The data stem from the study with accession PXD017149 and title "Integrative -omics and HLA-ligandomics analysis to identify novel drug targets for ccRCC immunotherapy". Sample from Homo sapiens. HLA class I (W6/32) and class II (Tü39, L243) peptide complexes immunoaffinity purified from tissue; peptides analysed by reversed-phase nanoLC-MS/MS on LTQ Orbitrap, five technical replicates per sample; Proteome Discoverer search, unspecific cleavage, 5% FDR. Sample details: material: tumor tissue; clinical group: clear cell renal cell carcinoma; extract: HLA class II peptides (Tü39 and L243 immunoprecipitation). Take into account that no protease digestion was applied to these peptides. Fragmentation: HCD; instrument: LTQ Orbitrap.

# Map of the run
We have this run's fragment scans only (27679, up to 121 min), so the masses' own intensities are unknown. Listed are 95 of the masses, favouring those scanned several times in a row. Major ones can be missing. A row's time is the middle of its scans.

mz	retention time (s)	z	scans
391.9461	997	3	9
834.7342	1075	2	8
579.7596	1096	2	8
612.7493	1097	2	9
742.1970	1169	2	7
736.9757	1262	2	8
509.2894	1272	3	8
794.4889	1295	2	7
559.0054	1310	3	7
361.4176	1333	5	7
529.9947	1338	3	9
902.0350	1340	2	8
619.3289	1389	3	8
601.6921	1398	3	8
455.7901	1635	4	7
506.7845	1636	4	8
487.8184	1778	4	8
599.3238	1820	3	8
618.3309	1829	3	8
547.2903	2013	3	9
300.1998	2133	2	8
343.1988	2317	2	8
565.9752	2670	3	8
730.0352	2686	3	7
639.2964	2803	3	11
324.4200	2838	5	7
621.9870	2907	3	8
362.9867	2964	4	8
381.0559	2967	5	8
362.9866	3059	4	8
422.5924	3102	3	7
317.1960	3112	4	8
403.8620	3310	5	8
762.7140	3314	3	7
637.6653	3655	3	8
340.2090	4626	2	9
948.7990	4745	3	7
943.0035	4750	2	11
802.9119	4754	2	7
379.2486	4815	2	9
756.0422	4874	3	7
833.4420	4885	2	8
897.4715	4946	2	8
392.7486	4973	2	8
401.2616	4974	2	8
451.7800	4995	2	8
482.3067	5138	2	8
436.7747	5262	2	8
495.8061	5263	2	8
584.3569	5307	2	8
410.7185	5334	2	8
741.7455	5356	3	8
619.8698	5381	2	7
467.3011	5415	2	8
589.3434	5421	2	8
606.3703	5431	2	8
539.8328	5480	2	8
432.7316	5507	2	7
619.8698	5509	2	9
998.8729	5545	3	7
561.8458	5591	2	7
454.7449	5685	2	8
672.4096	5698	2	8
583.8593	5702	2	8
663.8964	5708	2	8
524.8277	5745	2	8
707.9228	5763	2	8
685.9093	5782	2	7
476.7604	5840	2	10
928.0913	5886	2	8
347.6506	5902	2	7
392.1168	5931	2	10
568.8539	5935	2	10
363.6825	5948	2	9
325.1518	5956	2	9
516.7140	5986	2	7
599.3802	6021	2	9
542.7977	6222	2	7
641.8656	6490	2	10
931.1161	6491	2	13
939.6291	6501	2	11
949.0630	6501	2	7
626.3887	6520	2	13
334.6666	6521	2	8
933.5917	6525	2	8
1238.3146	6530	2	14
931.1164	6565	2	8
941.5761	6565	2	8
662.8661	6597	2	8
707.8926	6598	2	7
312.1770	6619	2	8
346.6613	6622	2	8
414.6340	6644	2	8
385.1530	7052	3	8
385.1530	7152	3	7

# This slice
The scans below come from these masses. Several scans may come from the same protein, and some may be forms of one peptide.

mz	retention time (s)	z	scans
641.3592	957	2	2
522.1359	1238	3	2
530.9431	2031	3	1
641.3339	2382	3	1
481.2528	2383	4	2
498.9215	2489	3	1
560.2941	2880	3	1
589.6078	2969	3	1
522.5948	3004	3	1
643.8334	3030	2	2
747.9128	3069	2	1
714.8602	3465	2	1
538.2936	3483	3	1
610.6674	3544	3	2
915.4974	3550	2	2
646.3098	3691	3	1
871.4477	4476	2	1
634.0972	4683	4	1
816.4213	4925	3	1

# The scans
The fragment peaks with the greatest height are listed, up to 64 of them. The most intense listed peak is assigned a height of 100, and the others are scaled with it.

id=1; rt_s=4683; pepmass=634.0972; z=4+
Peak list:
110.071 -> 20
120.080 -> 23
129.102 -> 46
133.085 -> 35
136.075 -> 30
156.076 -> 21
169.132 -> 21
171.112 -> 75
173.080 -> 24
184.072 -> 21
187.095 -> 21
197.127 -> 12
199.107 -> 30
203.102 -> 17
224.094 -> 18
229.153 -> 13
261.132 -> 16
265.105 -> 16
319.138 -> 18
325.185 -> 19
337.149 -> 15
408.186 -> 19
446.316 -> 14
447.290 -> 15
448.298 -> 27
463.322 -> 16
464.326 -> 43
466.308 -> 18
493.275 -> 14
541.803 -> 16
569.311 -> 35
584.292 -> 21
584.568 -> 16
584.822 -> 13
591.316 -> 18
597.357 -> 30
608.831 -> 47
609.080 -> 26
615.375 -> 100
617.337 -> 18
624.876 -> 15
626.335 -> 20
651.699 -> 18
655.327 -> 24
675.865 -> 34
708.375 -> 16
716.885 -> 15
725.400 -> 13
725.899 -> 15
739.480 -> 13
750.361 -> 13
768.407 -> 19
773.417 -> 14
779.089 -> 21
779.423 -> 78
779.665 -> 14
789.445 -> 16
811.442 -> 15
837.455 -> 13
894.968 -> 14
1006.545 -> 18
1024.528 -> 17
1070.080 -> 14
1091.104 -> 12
What each peak is: {"156.076": "y1", "319.138": "y2", "584.292": "y4", "655.327": "y5", "768.407": "y6", "1024.528": "y9", "626.335": "y12^2", "675.865": "y13^2", "725.400": "y14^2", "789.445": "y15^2", "1070.080": "y20^2", "779.089": "y22^3", "584.568": "y22^4", "811.442": "y23^3", "608.831": "y23^4", "199.107": "b2", "716.885": "y14-NH3^2", "171.112": "a2", "325.185": "internal-PVQ", "493.275": "internal-PPVQA", "110.071": "imm. H", "136.075": "imm. Y", "584.822": "y22^4 isotope", "609.080": "y23^4 isotope", "725.899": "y14^2 isotope"}
Candidates, best first:
#1 TPPVQAAYQKVVAGVANALAHKYH (99%)

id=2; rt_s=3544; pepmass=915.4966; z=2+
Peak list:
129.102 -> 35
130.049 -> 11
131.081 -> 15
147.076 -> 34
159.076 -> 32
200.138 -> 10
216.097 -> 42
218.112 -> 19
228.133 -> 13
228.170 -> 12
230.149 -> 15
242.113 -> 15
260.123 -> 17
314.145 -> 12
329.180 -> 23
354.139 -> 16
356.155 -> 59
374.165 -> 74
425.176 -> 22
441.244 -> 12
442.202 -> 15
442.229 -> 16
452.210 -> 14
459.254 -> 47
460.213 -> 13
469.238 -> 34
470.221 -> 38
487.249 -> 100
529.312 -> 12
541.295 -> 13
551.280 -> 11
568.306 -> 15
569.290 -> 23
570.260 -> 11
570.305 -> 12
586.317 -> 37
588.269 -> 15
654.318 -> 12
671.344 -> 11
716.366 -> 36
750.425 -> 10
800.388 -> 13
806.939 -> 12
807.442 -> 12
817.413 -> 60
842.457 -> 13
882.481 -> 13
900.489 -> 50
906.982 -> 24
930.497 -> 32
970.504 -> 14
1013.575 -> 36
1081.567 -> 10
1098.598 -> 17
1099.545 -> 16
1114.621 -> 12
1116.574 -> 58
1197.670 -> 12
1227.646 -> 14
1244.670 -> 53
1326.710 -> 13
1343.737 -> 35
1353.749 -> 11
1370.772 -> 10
What each peak is: {"147.076": "y1", "218.112": "y2", "460.213": "y4", "588.269": "y5", "716.366": "y6", "817.413": "y7", "930.497": "y8", "1116.574": "y9", "1244.670": "y10", "1343.737": "y11", "159.076": "b2", "260.123": "b3", "374.165": "b4", "487.249": "b5", "586.317": "b6", "900.489": "b8", "1013.575": "b9", "1114.621": "b10", "1370.772": "b12", "806.939": "b14^2", "842.457": "b15^2", "130.049": "y1-NH3", "314.145": "y3-H2O", "442.202": "y4-H2O", "800.388": "y7-NH3", "1099.545": "y9-NH3", "1227.646": "y10-NH3", "1326.710": "y11-NH3", "242.113": "b3-H2O", "356.155": "b4-H2O", "469.238": "b5-H2O", "470.221": "b5-NH3", "568.306": "b6-H2O", "569.290": "b6-NH3", "882.481": "b8-H2O", "1353.749": "b12-NH3", "131.081": "a2", "459.254": "a5", "906.982": "precursor-NH3^2", "200.138": "internal-NI-CO", "216.097": "internal-TN", "228.133": "internal-NI", "228.170": "internal-VK", "230.149": "internal-TK", "329.180": "internal-TNI", "529.312": "internal-KWIT", "807.442": "b14^2 isotope"}
Candidates, best first:
#1 SATNIVKWITKQQNAQ (99%)

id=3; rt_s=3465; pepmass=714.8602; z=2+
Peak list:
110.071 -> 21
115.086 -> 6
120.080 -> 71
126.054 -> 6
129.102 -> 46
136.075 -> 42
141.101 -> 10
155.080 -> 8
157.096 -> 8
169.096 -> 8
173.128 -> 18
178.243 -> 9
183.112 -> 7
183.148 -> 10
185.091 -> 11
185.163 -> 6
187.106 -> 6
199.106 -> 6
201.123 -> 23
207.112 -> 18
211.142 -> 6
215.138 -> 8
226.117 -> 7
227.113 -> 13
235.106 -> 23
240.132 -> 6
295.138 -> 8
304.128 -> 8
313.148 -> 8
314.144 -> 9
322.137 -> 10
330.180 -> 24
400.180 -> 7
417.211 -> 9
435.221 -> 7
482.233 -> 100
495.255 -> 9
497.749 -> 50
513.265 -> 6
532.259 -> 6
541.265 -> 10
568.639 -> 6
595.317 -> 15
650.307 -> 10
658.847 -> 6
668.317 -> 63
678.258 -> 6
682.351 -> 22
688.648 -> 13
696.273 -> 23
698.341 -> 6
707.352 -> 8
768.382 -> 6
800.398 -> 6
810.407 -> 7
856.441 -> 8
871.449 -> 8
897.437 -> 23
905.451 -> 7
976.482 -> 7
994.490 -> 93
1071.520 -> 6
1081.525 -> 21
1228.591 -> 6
What each peak is: {"227.113": "y2", "314.144": "y3", "482.233": "y5", "595.317": "y6", "682.351": "y7", "810.407": "y8", "897.437": "y9", "994.490": "y10", "497.749": "y10^2", "1081.525": "y11", "541.265": "y11^2", "1228.591": "y12", "201.123": "b2", "435.221": "b4", "976.482": "y10-H2O", "532.259": "y11-H2O^2", "183.112": "b2-H2O", "330.180": "b3-H2O", "417.211": "b4-H2O", "173.128": "a2", "141.101": "internal-PA-CO", "157.096": "internal-SP-CO", "169.096": "internal-PA", "183.148": "internal-LP-CO", "185.091": "internal-SP", "207.112": "internal-SF-CO", "211.142": "internal-LP", "235.106": "internal-SF", "295.138": "internal-PSQ-H2O", "304.128": "internal-SFS-H2O", "313.148": "internal-PSQ", "322.137": "internal-SFS", "400.180": "internal-SPSQ", "513.265": "internal-PSQSL", "110.071": "imm. H", "120.080": "imm. F"}
Candidates, best first:
#1 LSFSPSQSLPASHA (99%)

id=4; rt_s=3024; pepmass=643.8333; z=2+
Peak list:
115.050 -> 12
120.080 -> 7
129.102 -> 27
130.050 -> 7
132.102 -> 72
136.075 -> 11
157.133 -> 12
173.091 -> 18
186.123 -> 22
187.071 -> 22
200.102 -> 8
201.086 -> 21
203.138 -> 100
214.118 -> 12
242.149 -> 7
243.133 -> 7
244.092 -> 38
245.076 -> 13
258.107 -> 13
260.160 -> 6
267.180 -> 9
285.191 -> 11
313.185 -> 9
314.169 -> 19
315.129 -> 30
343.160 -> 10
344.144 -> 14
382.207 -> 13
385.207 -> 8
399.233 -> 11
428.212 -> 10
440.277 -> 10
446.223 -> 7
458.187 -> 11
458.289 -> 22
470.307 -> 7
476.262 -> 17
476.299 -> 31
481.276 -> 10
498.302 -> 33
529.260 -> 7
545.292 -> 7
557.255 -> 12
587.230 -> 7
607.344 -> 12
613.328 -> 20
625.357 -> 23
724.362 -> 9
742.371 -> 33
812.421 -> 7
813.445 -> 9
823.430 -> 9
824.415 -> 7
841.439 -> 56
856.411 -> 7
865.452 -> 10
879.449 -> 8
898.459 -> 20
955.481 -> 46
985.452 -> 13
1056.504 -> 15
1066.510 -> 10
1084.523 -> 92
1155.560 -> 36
What each peak is: {"132.102": "y1", "203.138": "y2", "446.223": "y5", "545.292": "y6", "186.123": "b2", "285.191": "b3", "399.233": "b4", "498.302": "b5", "613.328": "b6", "742.371": "b7", "841.439": "b8", "898.459": "b9", "955.481": "b10", "1084.523": "b11", "1155.560": "b12", "314.169": "y3-H2O", "428.212": "y5-H2O", "985.452": "y10-NH3", "267.180": "b3-H2O", "382.207": "b4-NH3", "481.276": "b5-NH3", "724.362": "b7-H2O", "823.430": "b8-H2O", "824.415": "b8-NH3", "1066.510": "b11-H2O", "470.307": "a5", "813.445": "a8", "115.050": "internal-GG", "173.091": "internal-EA-CO", "187.071": "internal-GE", "201.086": "internal-EA", "214.118": "internal-VN", "244.092": "internal-GGE", "245.076": "internal-DE", "258.107": "internal-GEA", "313.185": "internal-VNV", "315.129": "internal-GGEA", "343.160": "internal-EVGG", "344.144": "internal-VDE", "458.187": "internal-NVDE"}
Candidates, best first:
#1 GKVNVDEVGGEAL (99%)

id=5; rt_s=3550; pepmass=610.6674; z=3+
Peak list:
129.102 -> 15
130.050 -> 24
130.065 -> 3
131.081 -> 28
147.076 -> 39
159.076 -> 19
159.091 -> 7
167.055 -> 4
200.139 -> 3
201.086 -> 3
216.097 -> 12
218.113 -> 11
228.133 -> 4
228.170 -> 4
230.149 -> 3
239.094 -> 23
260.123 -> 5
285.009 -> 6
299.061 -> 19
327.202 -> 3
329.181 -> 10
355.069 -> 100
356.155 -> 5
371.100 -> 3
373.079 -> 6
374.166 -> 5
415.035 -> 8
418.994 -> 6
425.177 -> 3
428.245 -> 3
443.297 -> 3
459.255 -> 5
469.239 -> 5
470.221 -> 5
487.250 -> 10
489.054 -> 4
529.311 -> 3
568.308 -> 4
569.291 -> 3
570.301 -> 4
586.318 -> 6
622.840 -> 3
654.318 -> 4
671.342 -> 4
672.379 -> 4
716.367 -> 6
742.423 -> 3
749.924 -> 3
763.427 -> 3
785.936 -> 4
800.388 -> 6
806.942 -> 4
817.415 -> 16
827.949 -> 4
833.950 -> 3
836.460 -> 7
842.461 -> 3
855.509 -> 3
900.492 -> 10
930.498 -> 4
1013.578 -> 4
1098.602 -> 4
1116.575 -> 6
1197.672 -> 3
Same neutral mass as scan 2, in a different charge state and at about the same time. The peaks in common include that scan's b14^2, b15^2, y1, y2, y6, y7, y8 and y9.
What each peak is: {"147.076": "y1", "218.113": "y2", "716.367": "y6", "817.415": "y7", "930.498": "y8", "1116.575": "y9", "622.840": "y10^2", "672.379": "y11^2", "785.936": "y13^2", "836.460": "y14^2", "159.076": "b2", "260.123": "b3", "374.166": "b4", "487.250": "b5", "586.318": "b6", "900.492": "b8", "1013.578": "b9", "749.924": "b13^2", "806.942": "b14^2", "842.461": "b15^2", "130.050": "y1-NH3", "201.086": "y2-NH3", "800.388": "y7-NH3", "827.949": "y14-NH3^2", "356.155": "b4-H2O", "469.239": "b5-H2O", "470.221": "b5-NH3", "568.308": "b6-H2O", "569.291": "b6-NH3", "833.950": "b15-NH3^2", "131.081": "a2", "459.255": "a5", "200.139": "internal-NI-CO", "216.097": "internal-TN", "228.133": "internal-NI", "228.170": "internal-VK", "230.149": "internal-TK", "327.202": "internal-NIV", "329.181": "internal-TNI", "529.311": "internal-KWIT", "159.091": "imm. W"}
Candidates, best first:
#1 SATNIVKWITKQQNAQ (99%)

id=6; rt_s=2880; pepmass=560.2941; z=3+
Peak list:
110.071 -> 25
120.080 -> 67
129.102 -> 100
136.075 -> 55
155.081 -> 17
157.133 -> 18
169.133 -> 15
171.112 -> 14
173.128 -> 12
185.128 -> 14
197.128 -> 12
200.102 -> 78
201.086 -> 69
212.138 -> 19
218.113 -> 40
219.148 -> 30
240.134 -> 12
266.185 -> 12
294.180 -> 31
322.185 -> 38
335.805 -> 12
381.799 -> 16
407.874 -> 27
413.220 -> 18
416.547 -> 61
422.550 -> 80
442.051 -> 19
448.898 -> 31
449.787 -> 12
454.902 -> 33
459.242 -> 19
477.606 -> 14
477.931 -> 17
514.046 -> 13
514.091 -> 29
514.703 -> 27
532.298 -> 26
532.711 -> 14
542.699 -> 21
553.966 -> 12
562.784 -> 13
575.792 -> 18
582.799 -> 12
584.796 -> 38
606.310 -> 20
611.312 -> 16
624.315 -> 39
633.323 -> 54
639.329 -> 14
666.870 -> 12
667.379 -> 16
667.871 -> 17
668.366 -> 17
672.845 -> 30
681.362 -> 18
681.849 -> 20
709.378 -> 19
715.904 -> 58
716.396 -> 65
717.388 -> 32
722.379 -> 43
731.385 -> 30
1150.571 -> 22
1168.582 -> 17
What each peak is: {"218.113": "y2", "185.128": "b2", "322.185": "b3", "459.242": "b4", "606.310": "b5", "1168.582": "b10", "584.796": "b10^2", "633.323": "b11^2", "681.849": "b12^2", "731.385": "b13^2", "200.102": "y2-H2O", "201.086": "y2-NH3", "1150.571": "b10-H2O", "575.792": "b10-H2O^2", "624.315": "b11-H2O^2", "672.845": "b12-H2O^2", "722.379": "b13-H2O^2", "157.133": "a2", "294.180": "internal-PPV", "110.071": "imm. H", "120.080": "imm. F"}
Candidates, best first:
#1 LAHHFGKEFTPPVQA (99%)

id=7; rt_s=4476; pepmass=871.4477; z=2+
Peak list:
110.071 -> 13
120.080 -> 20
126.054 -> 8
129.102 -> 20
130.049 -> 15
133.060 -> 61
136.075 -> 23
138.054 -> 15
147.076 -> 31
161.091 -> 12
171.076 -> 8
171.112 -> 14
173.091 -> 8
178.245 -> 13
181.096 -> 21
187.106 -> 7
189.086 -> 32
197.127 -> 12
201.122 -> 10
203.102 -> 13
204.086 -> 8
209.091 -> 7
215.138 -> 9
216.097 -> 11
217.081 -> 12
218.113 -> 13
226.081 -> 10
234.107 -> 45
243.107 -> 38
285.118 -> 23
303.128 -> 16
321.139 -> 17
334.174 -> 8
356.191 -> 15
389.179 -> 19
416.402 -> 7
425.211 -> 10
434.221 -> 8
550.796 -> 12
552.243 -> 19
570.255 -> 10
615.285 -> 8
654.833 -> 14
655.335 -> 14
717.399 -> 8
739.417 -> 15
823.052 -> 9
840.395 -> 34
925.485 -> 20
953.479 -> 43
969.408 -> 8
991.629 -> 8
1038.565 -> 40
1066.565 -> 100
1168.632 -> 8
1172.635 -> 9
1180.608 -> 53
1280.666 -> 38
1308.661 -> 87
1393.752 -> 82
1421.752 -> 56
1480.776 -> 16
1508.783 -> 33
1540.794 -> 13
What each peak is: {"133.060": "y1", "234.107": "y2", "321.139": "y3", "434.221": "y4", "1172.635": "y10", "209.091": "b2", "570.255": "b5", "840.395": "b7", "953.479": "b8", "1066.565": "b9", "1180.608": "b10", "1308.661": "b11", "654.833": "b11^2", "1421.752": "b12", "1508.783": "b13", "216.097": "y2-H2O", "217.081": "y2-NH3", "303.128": "y3-H2O", "389.179": "b4-H2O", "552.243": "b5-H2O", "181.096": "a2", "925.485": "a8", "1038.565": "a9", "1280.666": "a11", "1393.752": "a12", "1480.776": "a13", "161.091": "internal-ST-CO", "171.076": "internal-ST-H2O", "189.086": "internal-ST", "201.122": "internal-IS", "243.107": "internal-NQ", "356.191": "internal-INQ", "136.075": "imm. Y", "655.335": "b11^2 isotope"}
Candidates, best first:
#1 [Gln->pyro-Glu]-QPPTYNRIINQISTN (99%)

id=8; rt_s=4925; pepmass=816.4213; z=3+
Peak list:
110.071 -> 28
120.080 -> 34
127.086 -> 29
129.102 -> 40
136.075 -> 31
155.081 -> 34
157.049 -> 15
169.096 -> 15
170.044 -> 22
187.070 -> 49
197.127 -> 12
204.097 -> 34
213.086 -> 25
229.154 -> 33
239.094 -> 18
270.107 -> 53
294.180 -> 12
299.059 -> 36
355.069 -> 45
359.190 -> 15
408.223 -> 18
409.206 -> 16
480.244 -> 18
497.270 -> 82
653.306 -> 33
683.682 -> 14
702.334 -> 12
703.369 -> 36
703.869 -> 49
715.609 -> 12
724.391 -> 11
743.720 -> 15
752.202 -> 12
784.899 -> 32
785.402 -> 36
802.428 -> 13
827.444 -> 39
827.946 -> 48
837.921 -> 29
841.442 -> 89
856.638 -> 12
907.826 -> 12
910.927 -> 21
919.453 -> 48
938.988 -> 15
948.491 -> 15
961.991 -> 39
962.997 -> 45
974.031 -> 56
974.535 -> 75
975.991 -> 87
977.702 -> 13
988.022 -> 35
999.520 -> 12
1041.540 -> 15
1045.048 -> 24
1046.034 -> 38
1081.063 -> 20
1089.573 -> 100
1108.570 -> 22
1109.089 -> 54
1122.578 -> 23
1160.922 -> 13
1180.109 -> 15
What each peak is: {"204.097": "y2", "497.270": "y5", "962.997": "y16^2", "1089.573": "y19^2", "155.081": "b2", "270.107": "b3", "837.921": "b15^2", "919.453": "b16^2", "975.991": "b17^2", "1122.578": "b20^2", "187.070": "y2-NH3", "480.244": "y5-NH3", "1081.063": "y19-NH3^2", "127.086": "a2", "294.180": "internal-PPV", "408.223": "internal-PPVN", "120.080": "imm. F", "136.075": "imm. Y"}
Candidates, best first:
#1 GPDPGVPAYRFVRFDYIPPVNA (90%)

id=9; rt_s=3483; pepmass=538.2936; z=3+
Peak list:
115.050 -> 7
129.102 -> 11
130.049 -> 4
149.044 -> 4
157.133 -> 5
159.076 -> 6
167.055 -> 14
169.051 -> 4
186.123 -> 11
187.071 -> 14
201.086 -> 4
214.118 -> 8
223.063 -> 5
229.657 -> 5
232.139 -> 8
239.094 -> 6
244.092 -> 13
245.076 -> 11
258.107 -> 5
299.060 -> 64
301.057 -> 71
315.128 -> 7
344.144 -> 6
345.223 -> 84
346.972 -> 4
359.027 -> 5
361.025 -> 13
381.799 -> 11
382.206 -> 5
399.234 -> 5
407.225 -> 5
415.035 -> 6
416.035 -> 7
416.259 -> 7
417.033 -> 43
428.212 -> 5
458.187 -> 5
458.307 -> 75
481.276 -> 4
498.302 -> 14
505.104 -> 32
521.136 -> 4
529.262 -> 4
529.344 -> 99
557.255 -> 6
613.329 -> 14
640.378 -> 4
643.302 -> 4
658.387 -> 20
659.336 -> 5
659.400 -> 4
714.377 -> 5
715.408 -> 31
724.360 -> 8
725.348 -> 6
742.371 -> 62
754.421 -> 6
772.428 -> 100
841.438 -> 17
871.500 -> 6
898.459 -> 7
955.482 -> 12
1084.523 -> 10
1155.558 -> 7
Against scan 4, this peptide measures about 326.21 Da heavier. The peaks in common include scan 4's b5, b6, b7, b8, b9, b10, b11 and b12. Moved by the same mass: scan 4's y1 to 458.307 (y4 here), y2 to 529.344 (y5 here), y5 to 772.428 (y8 here), y6 to 871.500 (y9 here).
What each peak is: {"345.223": "y3", "458.307": "y4", "229.657": "y4^2", "529.344": "y5", "658.387": "y6", "715.408": "y7", "772.428": "y8", "871.500": "y9", "714.377": "y14^2", "186.123": "b2", "399.234": "b4", "498.302": "b5", "613.329": "b6", "742.371": "b7", "841.438": "b8", "898.459": "b9", "955.482": "b10", "1084.523": "b11", "1155.558": "b12", "640.378": "y6-H2O", "754.421": "y8-H2O", "382.206": "b4-NH3", "481.276": "b5-NH3", "724.360": "b7-H2O", "725.348": "b7-NH3", "115.050": "internal-GG", "159.076": "internal-GE-CO", "187.071": "internal-GE", "201.086": "internal-EA", "214.118": "internal-VN", "244.092": "internal-GGE", "245.076": "internal-DE", "258.107": "internal-GEA", "315.128": "internal-GGEA", "344.144": "internal-VDE", "428.212": "internal-VNVD", "458.187": "internal-NVDE"}
Candidates, best first:
#1 GKVNVDEVGGEALGRL (99%)

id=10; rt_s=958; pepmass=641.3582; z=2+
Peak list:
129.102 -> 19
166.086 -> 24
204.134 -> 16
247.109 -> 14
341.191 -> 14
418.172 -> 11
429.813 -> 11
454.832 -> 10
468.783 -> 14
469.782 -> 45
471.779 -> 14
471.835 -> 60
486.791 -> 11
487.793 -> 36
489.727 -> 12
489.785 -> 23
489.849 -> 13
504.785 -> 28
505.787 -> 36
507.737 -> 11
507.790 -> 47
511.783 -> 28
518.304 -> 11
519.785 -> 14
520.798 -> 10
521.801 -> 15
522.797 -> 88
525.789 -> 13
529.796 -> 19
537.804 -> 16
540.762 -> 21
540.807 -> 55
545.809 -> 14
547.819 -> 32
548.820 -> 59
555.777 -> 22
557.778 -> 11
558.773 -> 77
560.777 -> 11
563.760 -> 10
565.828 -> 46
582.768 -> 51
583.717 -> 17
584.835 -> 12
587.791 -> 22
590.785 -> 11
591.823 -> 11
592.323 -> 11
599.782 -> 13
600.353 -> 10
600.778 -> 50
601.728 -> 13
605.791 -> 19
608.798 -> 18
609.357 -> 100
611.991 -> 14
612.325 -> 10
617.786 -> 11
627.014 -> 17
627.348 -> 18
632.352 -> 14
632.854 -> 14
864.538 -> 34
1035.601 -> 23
What each peak is: {"204.134": "y2", "341.191": "y3", "864.538": "y8", "1035.601": "y10", "518.304": "y10^2", "591.823": "y11^2", "247.109": "b2", "418.172": "b4", "129.102": "y1-H2O", "609.357": "precursor-CH4SO^2", "632.352": "precursor-H2O^2", "592.323": "y11^2 isotope", "632.854": "precursor-H2O^2 isotope"}
Candidates, best first:
#1 VM[Oxidation]GNPKVKAHGK (90%)

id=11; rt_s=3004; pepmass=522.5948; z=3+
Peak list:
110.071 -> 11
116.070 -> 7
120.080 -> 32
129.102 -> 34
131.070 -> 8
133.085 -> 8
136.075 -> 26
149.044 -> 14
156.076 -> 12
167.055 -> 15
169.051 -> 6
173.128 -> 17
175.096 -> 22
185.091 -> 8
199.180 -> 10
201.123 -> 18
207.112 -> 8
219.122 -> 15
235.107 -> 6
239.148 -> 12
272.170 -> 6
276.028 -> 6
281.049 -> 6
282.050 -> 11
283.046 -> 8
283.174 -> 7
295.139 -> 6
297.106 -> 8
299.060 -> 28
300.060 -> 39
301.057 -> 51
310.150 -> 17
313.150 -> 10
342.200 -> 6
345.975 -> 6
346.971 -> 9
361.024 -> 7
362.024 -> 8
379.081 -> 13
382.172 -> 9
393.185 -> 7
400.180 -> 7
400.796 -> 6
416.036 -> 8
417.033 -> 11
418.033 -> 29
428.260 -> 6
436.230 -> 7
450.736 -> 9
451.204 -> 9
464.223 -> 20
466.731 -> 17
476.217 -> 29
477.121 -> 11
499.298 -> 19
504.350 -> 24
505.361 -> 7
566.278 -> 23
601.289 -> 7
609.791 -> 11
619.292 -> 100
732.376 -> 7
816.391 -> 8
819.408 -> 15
Against scan 3, the neutral mass is about 137.06 Da heavier. The peaks in common include that scan's b2. Shifted by that mass, divided by the ion's charge: that scan's y3 to 451.204 (y4 here), y5 to 619.292 (y6 here), y6 to 732.376 (y7 here), y7 to 819.408 (y8 here), y10^2 to 566.278 (y11^2 here).
What each peak is: {"156.076": "y1", "451.204": "y4", "619.292": "y6", "310.150": "y6^2", "732.376": "y7", "819.408": "y8", "566.278": "y11^2", "609.791": "y12^2", "201.123": "b2", "816.391": "b8-H2O", "173.128": "a2", "295.139": "internal-PSQ-H2O", "313.150": "internal-PSQ", "393.185": "internal-PASH", "400.180": "internal-SPSQ", "464.223": "internal-PASHA", "110.071": "imm. H", "120.080": "imm. F"}
Candidates, best first:
#1 LSFSPSQSLPASHAH (99%)

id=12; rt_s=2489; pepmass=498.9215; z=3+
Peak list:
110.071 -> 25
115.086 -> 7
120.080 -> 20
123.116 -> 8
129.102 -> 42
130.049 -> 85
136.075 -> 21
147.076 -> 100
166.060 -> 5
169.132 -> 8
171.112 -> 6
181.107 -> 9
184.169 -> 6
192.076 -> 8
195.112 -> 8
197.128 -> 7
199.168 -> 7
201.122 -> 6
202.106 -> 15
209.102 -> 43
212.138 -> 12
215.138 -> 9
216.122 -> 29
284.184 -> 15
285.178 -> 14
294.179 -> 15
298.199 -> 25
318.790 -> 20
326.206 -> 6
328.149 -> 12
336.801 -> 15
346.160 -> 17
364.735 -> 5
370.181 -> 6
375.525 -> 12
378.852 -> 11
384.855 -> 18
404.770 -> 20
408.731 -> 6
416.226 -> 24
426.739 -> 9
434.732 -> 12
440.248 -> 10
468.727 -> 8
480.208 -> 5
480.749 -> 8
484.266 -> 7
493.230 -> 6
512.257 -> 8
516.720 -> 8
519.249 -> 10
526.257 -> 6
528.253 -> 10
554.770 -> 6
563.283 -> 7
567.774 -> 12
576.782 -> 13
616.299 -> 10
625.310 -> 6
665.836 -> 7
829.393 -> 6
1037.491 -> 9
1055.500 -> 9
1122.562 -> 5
What each peak is: {"147.076": "y1", "440.248": "y4", "209.102": "b2", "346.160": "b3", "493.230": "b4", "1055.500": "b9", "528.253": "b9^2", "576.782": "b10^2", "625.310": "b11^2", "130.049": "y1-NH3", "328.149": "b3-H2O", "468.727": "b8-H2O^2", "1037.491": "b9-H2O", "519.249": "b9-H2O^2", "567.774": "b10-H2O^2", "616.299": "b11-H2O^2", "665.836": "b12-H2O^2", "181.107": "a2", "169.132": "internal-PV-CO", "195.112": "internal-PP", "197.128": "internal-PV", "294.179": "internal-PPV", "110.071": "imm. H", "120.080": "imm. F"}
Candidates, best first:
#1 AHHFGKEFTPPVQ (99%)

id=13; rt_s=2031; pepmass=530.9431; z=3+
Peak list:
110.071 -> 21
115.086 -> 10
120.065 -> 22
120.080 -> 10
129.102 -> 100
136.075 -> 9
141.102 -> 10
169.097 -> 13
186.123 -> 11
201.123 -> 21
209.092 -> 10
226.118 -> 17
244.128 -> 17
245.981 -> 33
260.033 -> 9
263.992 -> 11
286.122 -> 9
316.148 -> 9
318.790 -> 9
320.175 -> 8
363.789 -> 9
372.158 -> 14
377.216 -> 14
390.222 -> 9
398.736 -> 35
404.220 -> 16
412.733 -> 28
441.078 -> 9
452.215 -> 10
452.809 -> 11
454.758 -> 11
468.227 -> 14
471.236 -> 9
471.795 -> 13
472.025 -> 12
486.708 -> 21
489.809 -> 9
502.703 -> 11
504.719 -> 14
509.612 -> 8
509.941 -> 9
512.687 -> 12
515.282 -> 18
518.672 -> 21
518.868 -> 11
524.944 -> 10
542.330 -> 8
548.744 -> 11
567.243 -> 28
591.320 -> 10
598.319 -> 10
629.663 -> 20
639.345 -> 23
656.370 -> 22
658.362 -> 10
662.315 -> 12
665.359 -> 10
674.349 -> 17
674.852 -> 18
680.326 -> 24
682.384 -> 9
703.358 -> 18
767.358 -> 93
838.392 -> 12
What each peak is: {"452.215": "y4", "567.243": "y5", "680.326": "y6", "767.358": "y7", "838.392": "y8", "468.227": "y9^2", "674.349": "y13^2", "244.128": "b2", "542.330": "b5", "656.370": "b6", "377.216": "b7^2", "412.733": "b8^2", "662.315": "y6-H2O", "703.358": "y7-CH4SO", "226.118": "b2-H2O", "639.345": "b6-NH3", "320.175": "b6-NH3^2", "404.220": "b8-NH3^2", "509.612": "precursor-CH4SO^3", "316.148": "internal-SLD", "509.941": "precursor-CH4SO^3 isotope", "674.852": "y13^2 isotope"}
Candidates, best first:
#1 DKGKINPASLDKAM[Oxidation]S (99%)

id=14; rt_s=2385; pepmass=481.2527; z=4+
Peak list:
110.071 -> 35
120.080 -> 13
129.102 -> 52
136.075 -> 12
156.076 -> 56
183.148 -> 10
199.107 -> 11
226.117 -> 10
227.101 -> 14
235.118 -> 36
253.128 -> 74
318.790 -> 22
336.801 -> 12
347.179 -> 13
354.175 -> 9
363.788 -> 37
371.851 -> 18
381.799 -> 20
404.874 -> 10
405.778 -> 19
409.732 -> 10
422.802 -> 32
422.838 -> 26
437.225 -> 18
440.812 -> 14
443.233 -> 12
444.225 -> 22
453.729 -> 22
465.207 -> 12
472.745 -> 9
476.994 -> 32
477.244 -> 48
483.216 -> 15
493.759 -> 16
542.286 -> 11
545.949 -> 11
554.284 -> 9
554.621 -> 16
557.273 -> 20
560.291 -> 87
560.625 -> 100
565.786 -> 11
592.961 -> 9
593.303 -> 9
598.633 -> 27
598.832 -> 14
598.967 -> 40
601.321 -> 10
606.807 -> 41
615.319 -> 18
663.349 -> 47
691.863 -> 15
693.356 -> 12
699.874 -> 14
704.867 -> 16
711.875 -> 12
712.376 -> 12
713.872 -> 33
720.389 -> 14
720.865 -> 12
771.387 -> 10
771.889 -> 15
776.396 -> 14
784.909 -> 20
What each peak is: {"156.076": "y1", "253.128": "y2", "354.175": "y3", "483.216": "y4", "693.356": "y6", "347.179": "y6^2", "560.291": "y14^3", "598.633": "y15^3", "565.786": "b9^2", "615.319": "b10^2", "720.389": "b12^2", "784.909": "b13^2", "235.118": "y2-H2O", "465.207": "y4-H2O", "226.117": "b2-H2O", "227.101": "b2-NH3", "557.273": "b9-NH3^2", "606.807": "b10-NH3^2", "711.875": "b12-NH3^2", "776.396": "b13-NH3^2", "476.994": "precursor-NH3^4", "110.071": "imm. H", "136.075": "imm. Y", "477.244": "precursor-NH3^4 isotope", "560.625": "y14^3 isotope", "598.967": "y15^3 isotope", "712.376": "b12-NH3^2 isotope"}
Candidates, best first:
#1 KDPANRRYEVPLETPH (99%)

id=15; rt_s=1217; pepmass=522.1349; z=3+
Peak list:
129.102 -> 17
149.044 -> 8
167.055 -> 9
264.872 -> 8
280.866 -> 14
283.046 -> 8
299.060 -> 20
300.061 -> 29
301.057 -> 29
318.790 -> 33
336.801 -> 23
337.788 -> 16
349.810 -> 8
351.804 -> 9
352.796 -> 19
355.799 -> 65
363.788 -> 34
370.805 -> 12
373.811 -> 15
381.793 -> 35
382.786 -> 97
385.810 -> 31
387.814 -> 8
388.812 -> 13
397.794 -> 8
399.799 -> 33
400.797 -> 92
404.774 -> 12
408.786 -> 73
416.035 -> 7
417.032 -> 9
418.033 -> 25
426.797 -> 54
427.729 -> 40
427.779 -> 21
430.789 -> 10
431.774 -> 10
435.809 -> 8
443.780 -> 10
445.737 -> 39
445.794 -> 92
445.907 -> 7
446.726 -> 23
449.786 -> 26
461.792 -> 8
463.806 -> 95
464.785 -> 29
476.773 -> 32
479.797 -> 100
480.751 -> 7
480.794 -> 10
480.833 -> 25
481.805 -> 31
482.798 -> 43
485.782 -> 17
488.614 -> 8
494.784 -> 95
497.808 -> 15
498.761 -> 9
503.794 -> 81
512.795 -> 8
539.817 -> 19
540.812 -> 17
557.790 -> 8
What each peak is: none made
Candidates, best first: no peptide assigned

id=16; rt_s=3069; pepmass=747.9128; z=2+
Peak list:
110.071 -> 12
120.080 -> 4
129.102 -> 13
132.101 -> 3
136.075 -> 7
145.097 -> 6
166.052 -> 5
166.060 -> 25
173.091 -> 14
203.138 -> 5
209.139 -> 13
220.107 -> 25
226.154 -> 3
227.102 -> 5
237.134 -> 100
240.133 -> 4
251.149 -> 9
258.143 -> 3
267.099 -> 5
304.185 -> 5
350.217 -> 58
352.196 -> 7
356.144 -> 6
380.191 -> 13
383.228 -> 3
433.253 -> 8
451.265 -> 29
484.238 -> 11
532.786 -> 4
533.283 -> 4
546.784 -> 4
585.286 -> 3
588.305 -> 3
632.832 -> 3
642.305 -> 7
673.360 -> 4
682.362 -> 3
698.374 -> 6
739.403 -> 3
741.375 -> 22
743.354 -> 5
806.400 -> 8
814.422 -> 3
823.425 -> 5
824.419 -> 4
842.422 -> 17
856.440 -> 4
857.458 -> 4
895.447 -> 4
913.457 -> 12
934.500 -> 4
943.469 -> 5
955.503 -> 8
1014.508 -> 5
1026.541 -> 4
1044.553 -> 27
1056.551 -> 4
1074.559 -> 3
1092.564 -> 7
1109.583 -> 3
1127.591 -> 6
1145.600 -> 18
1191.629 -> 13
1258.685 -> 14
What each peak is: {"132.101": "y1", "203.138": "y2", "304.185": "y3", "1044.553": "y10", "1145.600": "y11", "1258.685": "y12", "698.374": "y13^2", "237.134": "b2", "350.217": "b3", "451.265": "b4", "806.400": "b7", "934.500": "b8", "1092.564": "b10", "546.784": "b10^2", "1191.629": "b11", "682.362": "b13^2", "1026.541": "y10-H2O", "1127.591": "y11-H2O", "433.253": "b4-H2O", "1074.559": "b10-H2O", "673.360": "b13-H2O^2", "209.139": "a2", "739.403": "precursor-NH3^2", "145.097": "internal-TA-CO", "173.091": "internal-TA", "227.102": "internal-PE", "240.133": "internal-EK-H2O", "251.149": "internal-HL", "258.143": "internal-EK", "352.196": "internal-HLT", "356.144": "internal-PEE", "484.238": "internal-PEEK", "642.305": "internal-PEEKSA", "110.071": "imm. H"}
Candidates, best first:
#1 VHLTPEEKSAVTAL (99%)

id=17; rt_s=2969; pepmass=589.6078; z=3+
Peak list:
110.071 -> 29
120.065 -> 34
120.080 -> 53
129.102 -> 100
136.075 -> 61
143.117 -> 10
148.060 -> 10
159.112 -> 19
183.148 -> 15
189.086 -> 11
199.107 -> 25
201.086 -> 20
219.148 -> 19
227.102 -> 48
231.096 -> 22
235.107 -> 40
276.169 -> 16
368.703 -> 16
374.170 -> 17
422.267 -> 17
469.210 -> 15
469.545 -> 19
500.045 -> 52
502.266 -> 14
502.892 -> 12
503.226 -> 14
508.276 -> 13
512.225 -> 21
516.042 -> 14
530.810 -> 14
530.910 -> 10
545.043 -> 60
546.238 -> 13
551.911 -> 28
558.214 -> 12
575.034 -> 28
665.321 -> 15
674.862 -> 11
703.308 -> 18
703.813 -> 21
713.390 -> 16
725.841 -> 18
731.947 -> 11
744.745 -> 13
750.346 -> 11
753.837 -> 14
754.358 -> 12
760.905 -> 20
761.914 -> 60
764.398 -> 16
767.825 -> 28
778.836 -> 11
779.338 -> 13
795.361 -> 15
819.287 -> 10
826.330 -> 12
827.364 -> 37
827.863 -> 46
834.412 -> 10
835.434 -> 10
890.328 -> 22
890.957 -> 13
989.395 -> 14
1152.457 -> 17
What each peak is: {"120.065": "y1", "558.214": "y5", "819.287": "y7", "890.328": "y8", "989.395": "y9", "1152.457": "y10", "778.836": "y13^2", "827.364": "y14^2", "551.911": "y14^3", "231.096": "y2-H2O", "826.330": "y8-CH4SO", "795.361": "y14-CH4SO^2", "665.321": "b11-NH3^2", "183.148": "a2", "374.170": "internal-PEF", "502.266": "internal-PEFK", "764.398": "internal-PEFKYV", "110.071": "imm. H", "120.080": "imm. F", "136.075": "imm. Y", "779.338": "y13^2 isotope", "827.863": "y14^2 isotope"}
Candidates, best first:
#1 IPEFKYVANM[Oxidation]HGDET (99%)

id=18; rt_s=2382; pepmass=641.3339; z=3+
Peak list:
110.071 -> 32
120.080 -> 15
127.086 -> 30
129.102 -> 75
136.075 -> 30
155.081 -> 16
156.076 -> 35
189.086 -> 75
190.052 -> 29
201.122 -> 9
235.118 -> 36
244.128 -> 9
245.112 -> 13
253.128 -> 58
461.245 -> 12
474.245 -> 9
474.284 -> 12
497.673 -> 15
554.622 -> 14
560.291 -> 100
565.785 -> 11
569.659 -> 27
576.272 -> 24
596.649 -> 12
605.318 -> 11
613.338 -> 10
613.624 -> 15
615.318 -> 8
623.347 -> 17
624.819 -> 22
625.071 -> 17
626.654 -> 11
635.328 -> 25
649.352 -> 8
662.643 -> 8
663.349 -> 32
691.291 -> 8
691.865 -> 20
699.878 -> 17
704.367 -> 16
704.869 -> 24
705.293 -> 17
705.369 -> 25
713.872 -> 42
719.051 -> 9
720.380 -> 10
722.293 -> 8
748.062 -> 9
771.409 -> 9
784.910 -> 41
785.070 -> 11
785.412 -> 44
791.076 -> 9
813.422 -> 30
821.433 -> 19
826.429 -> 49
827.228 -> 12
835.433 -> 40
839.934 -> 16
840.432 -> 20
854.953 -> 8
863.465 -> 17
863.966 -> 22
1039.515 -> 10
The same neutral mass as scan 14, in a different charge state and at about the same time. The peaks in common include that scan's b9^2, b10^2, b13^2, y1, y2 and y14^3.
What each peak is: {"156.076": "y1", "253.128": "y2", "839.934": "y14^2", "560.291": "y14^3", "244.128": "b2", "565.785": "b9^2", "615.318": "b10^2", "784.910": "b13^2", "835.433": "b14^2", "235.118": "y2-H2O", "821.433": "b7-NH3", "826.429": "b14-H2O^2", "635.328": "precursor-H2O^3", "110.071": "imm. H", "136.075": "imm. Y", "785.412": "b13^2 isotope", "840.432": "y14^2 isotope"}
Candidates, best first:
#1 KDPANRRYEVPLETPH (99%)

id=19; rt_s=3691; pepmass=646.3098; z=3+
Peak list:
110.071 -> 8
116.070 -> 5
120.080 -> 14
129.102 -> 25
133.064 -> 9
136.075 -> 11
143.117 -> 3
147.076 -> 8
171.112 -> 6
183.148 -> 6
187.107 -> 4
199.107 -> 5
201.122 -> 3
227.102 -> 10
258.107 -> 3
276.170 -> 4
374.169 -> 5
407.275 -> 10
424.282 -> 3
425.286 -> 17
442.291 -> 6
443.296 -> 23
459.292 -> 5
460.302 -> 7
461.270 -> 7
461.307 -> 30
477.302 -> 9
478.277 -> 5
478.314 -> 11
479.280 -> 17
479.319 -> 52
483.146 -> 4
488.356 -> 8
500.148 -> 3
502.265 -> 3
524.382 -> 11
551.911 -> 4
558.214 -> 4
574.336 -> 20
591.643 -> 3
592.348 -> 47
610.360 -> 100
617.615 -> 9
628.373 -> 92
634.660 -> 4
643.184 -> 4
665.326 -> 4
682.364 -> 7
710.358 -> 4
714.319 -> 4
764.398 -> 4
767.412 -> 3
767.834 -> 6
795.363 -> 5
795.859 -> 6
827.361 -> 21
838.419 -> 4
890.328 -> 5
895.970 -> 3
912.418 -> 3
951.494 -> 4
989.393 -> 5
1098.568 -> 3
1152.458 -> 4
Compared with scan 17, this peptide measures about 170.11 Da heavier. Recurring here: that scan's y5, y8, y9, y10, y14^2 and y14^3.
What each peak is: {"558.214": "y5", "890.328": "y8", "989.393": "y9", "1152.458": "y10", "714.319": "y12^2", "827.361": "y14^2", "551.911": "y14^3", "912.418": "y16^2", "171.112": "b2", "795.363": "y14-CH4SO^2", "143.117": "a2", "110.071": "imm. H", "120.080": "imm. F", "136.075": "imm. Y", "795.859": "y14-CH4SO^2 isotope"}
Candidates, best first:
#1 IGIPEFKYVANM[Oxidation]HGDET (90%)

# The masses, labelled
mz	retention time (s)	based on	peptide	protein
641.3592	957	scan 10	VM[Oxidation]GNPKVKAHGK	HBB (or a close relative)
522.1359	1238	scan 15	unlabelled	-
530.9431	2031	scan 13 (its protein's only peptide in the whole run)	DKGKINPASLDKAM[Oxidation]S	CD163 (rests on one peptide)
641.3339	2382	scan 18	KDPANRRYEVPLETPH	GAA
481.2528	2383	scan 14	KDPANRRYEVPLETPH	GAA
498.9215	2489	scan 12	AHHFGKEFTPPVQ	HBB (or a close relative)
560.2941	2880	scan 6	LAHHFGKEFTPPVQA	HBB (or a close relative)
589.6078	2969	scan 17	IPEFKYVANM[Oxidation]HGDET	CPM
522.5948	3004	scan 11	LSFSPSQSLPASHAH	A2M
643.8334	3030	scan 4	GKVNVDEVGGEAL	HBB (or a close relative)
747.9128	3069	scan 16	VHLTPEEKSAVTAL	HBB (or a close relative)
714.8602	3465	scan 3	LSFSPSQSLPASHA	A2M
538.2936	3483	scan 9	GKVNVDEVGGEALGRL	HBB (or a close relative)
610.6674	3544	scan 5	SATNIVKWITKQQNAQ	A2M
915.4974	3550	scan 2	SATNIVKWITKQQNAQ	A2M
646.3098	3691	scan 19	IGIPEFKYVANM[Oxidation]HGDET	CPM
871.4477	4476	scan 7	[Gln->pyro-Glu]-QPPTYNRIINQISTN	ANGPTL2
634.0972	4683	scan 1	TPPVQAAYQKVVAGVANALAHKYH	HBB (or a close relative)
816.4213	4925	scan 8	GPDPGVPAYRFVRFDYIPPVNA	THBS2

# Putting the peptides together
- Scans 1, 4, 6, 9, 10, 12 and 16: 7 peptides of Hemoglobin subunit beta (HBB, P68871). These scans cover residues 2-15, 17-32, 55-66 and 115-147 of its 147 residues. 1 of the peptides could also come from a close relative.
- Scans 2, 3, 5 and 11: 3 peptides of Alpha-2-macroglobulin (A2M, P01023). These scans cover residues 570-584 and 1230-1245 of its 1474 residues.
- Scans 17 and 19: 2 peptides of Carboxypeptidase M (CPM, P14384). These scans cover residues 71-87 of its 443 residues.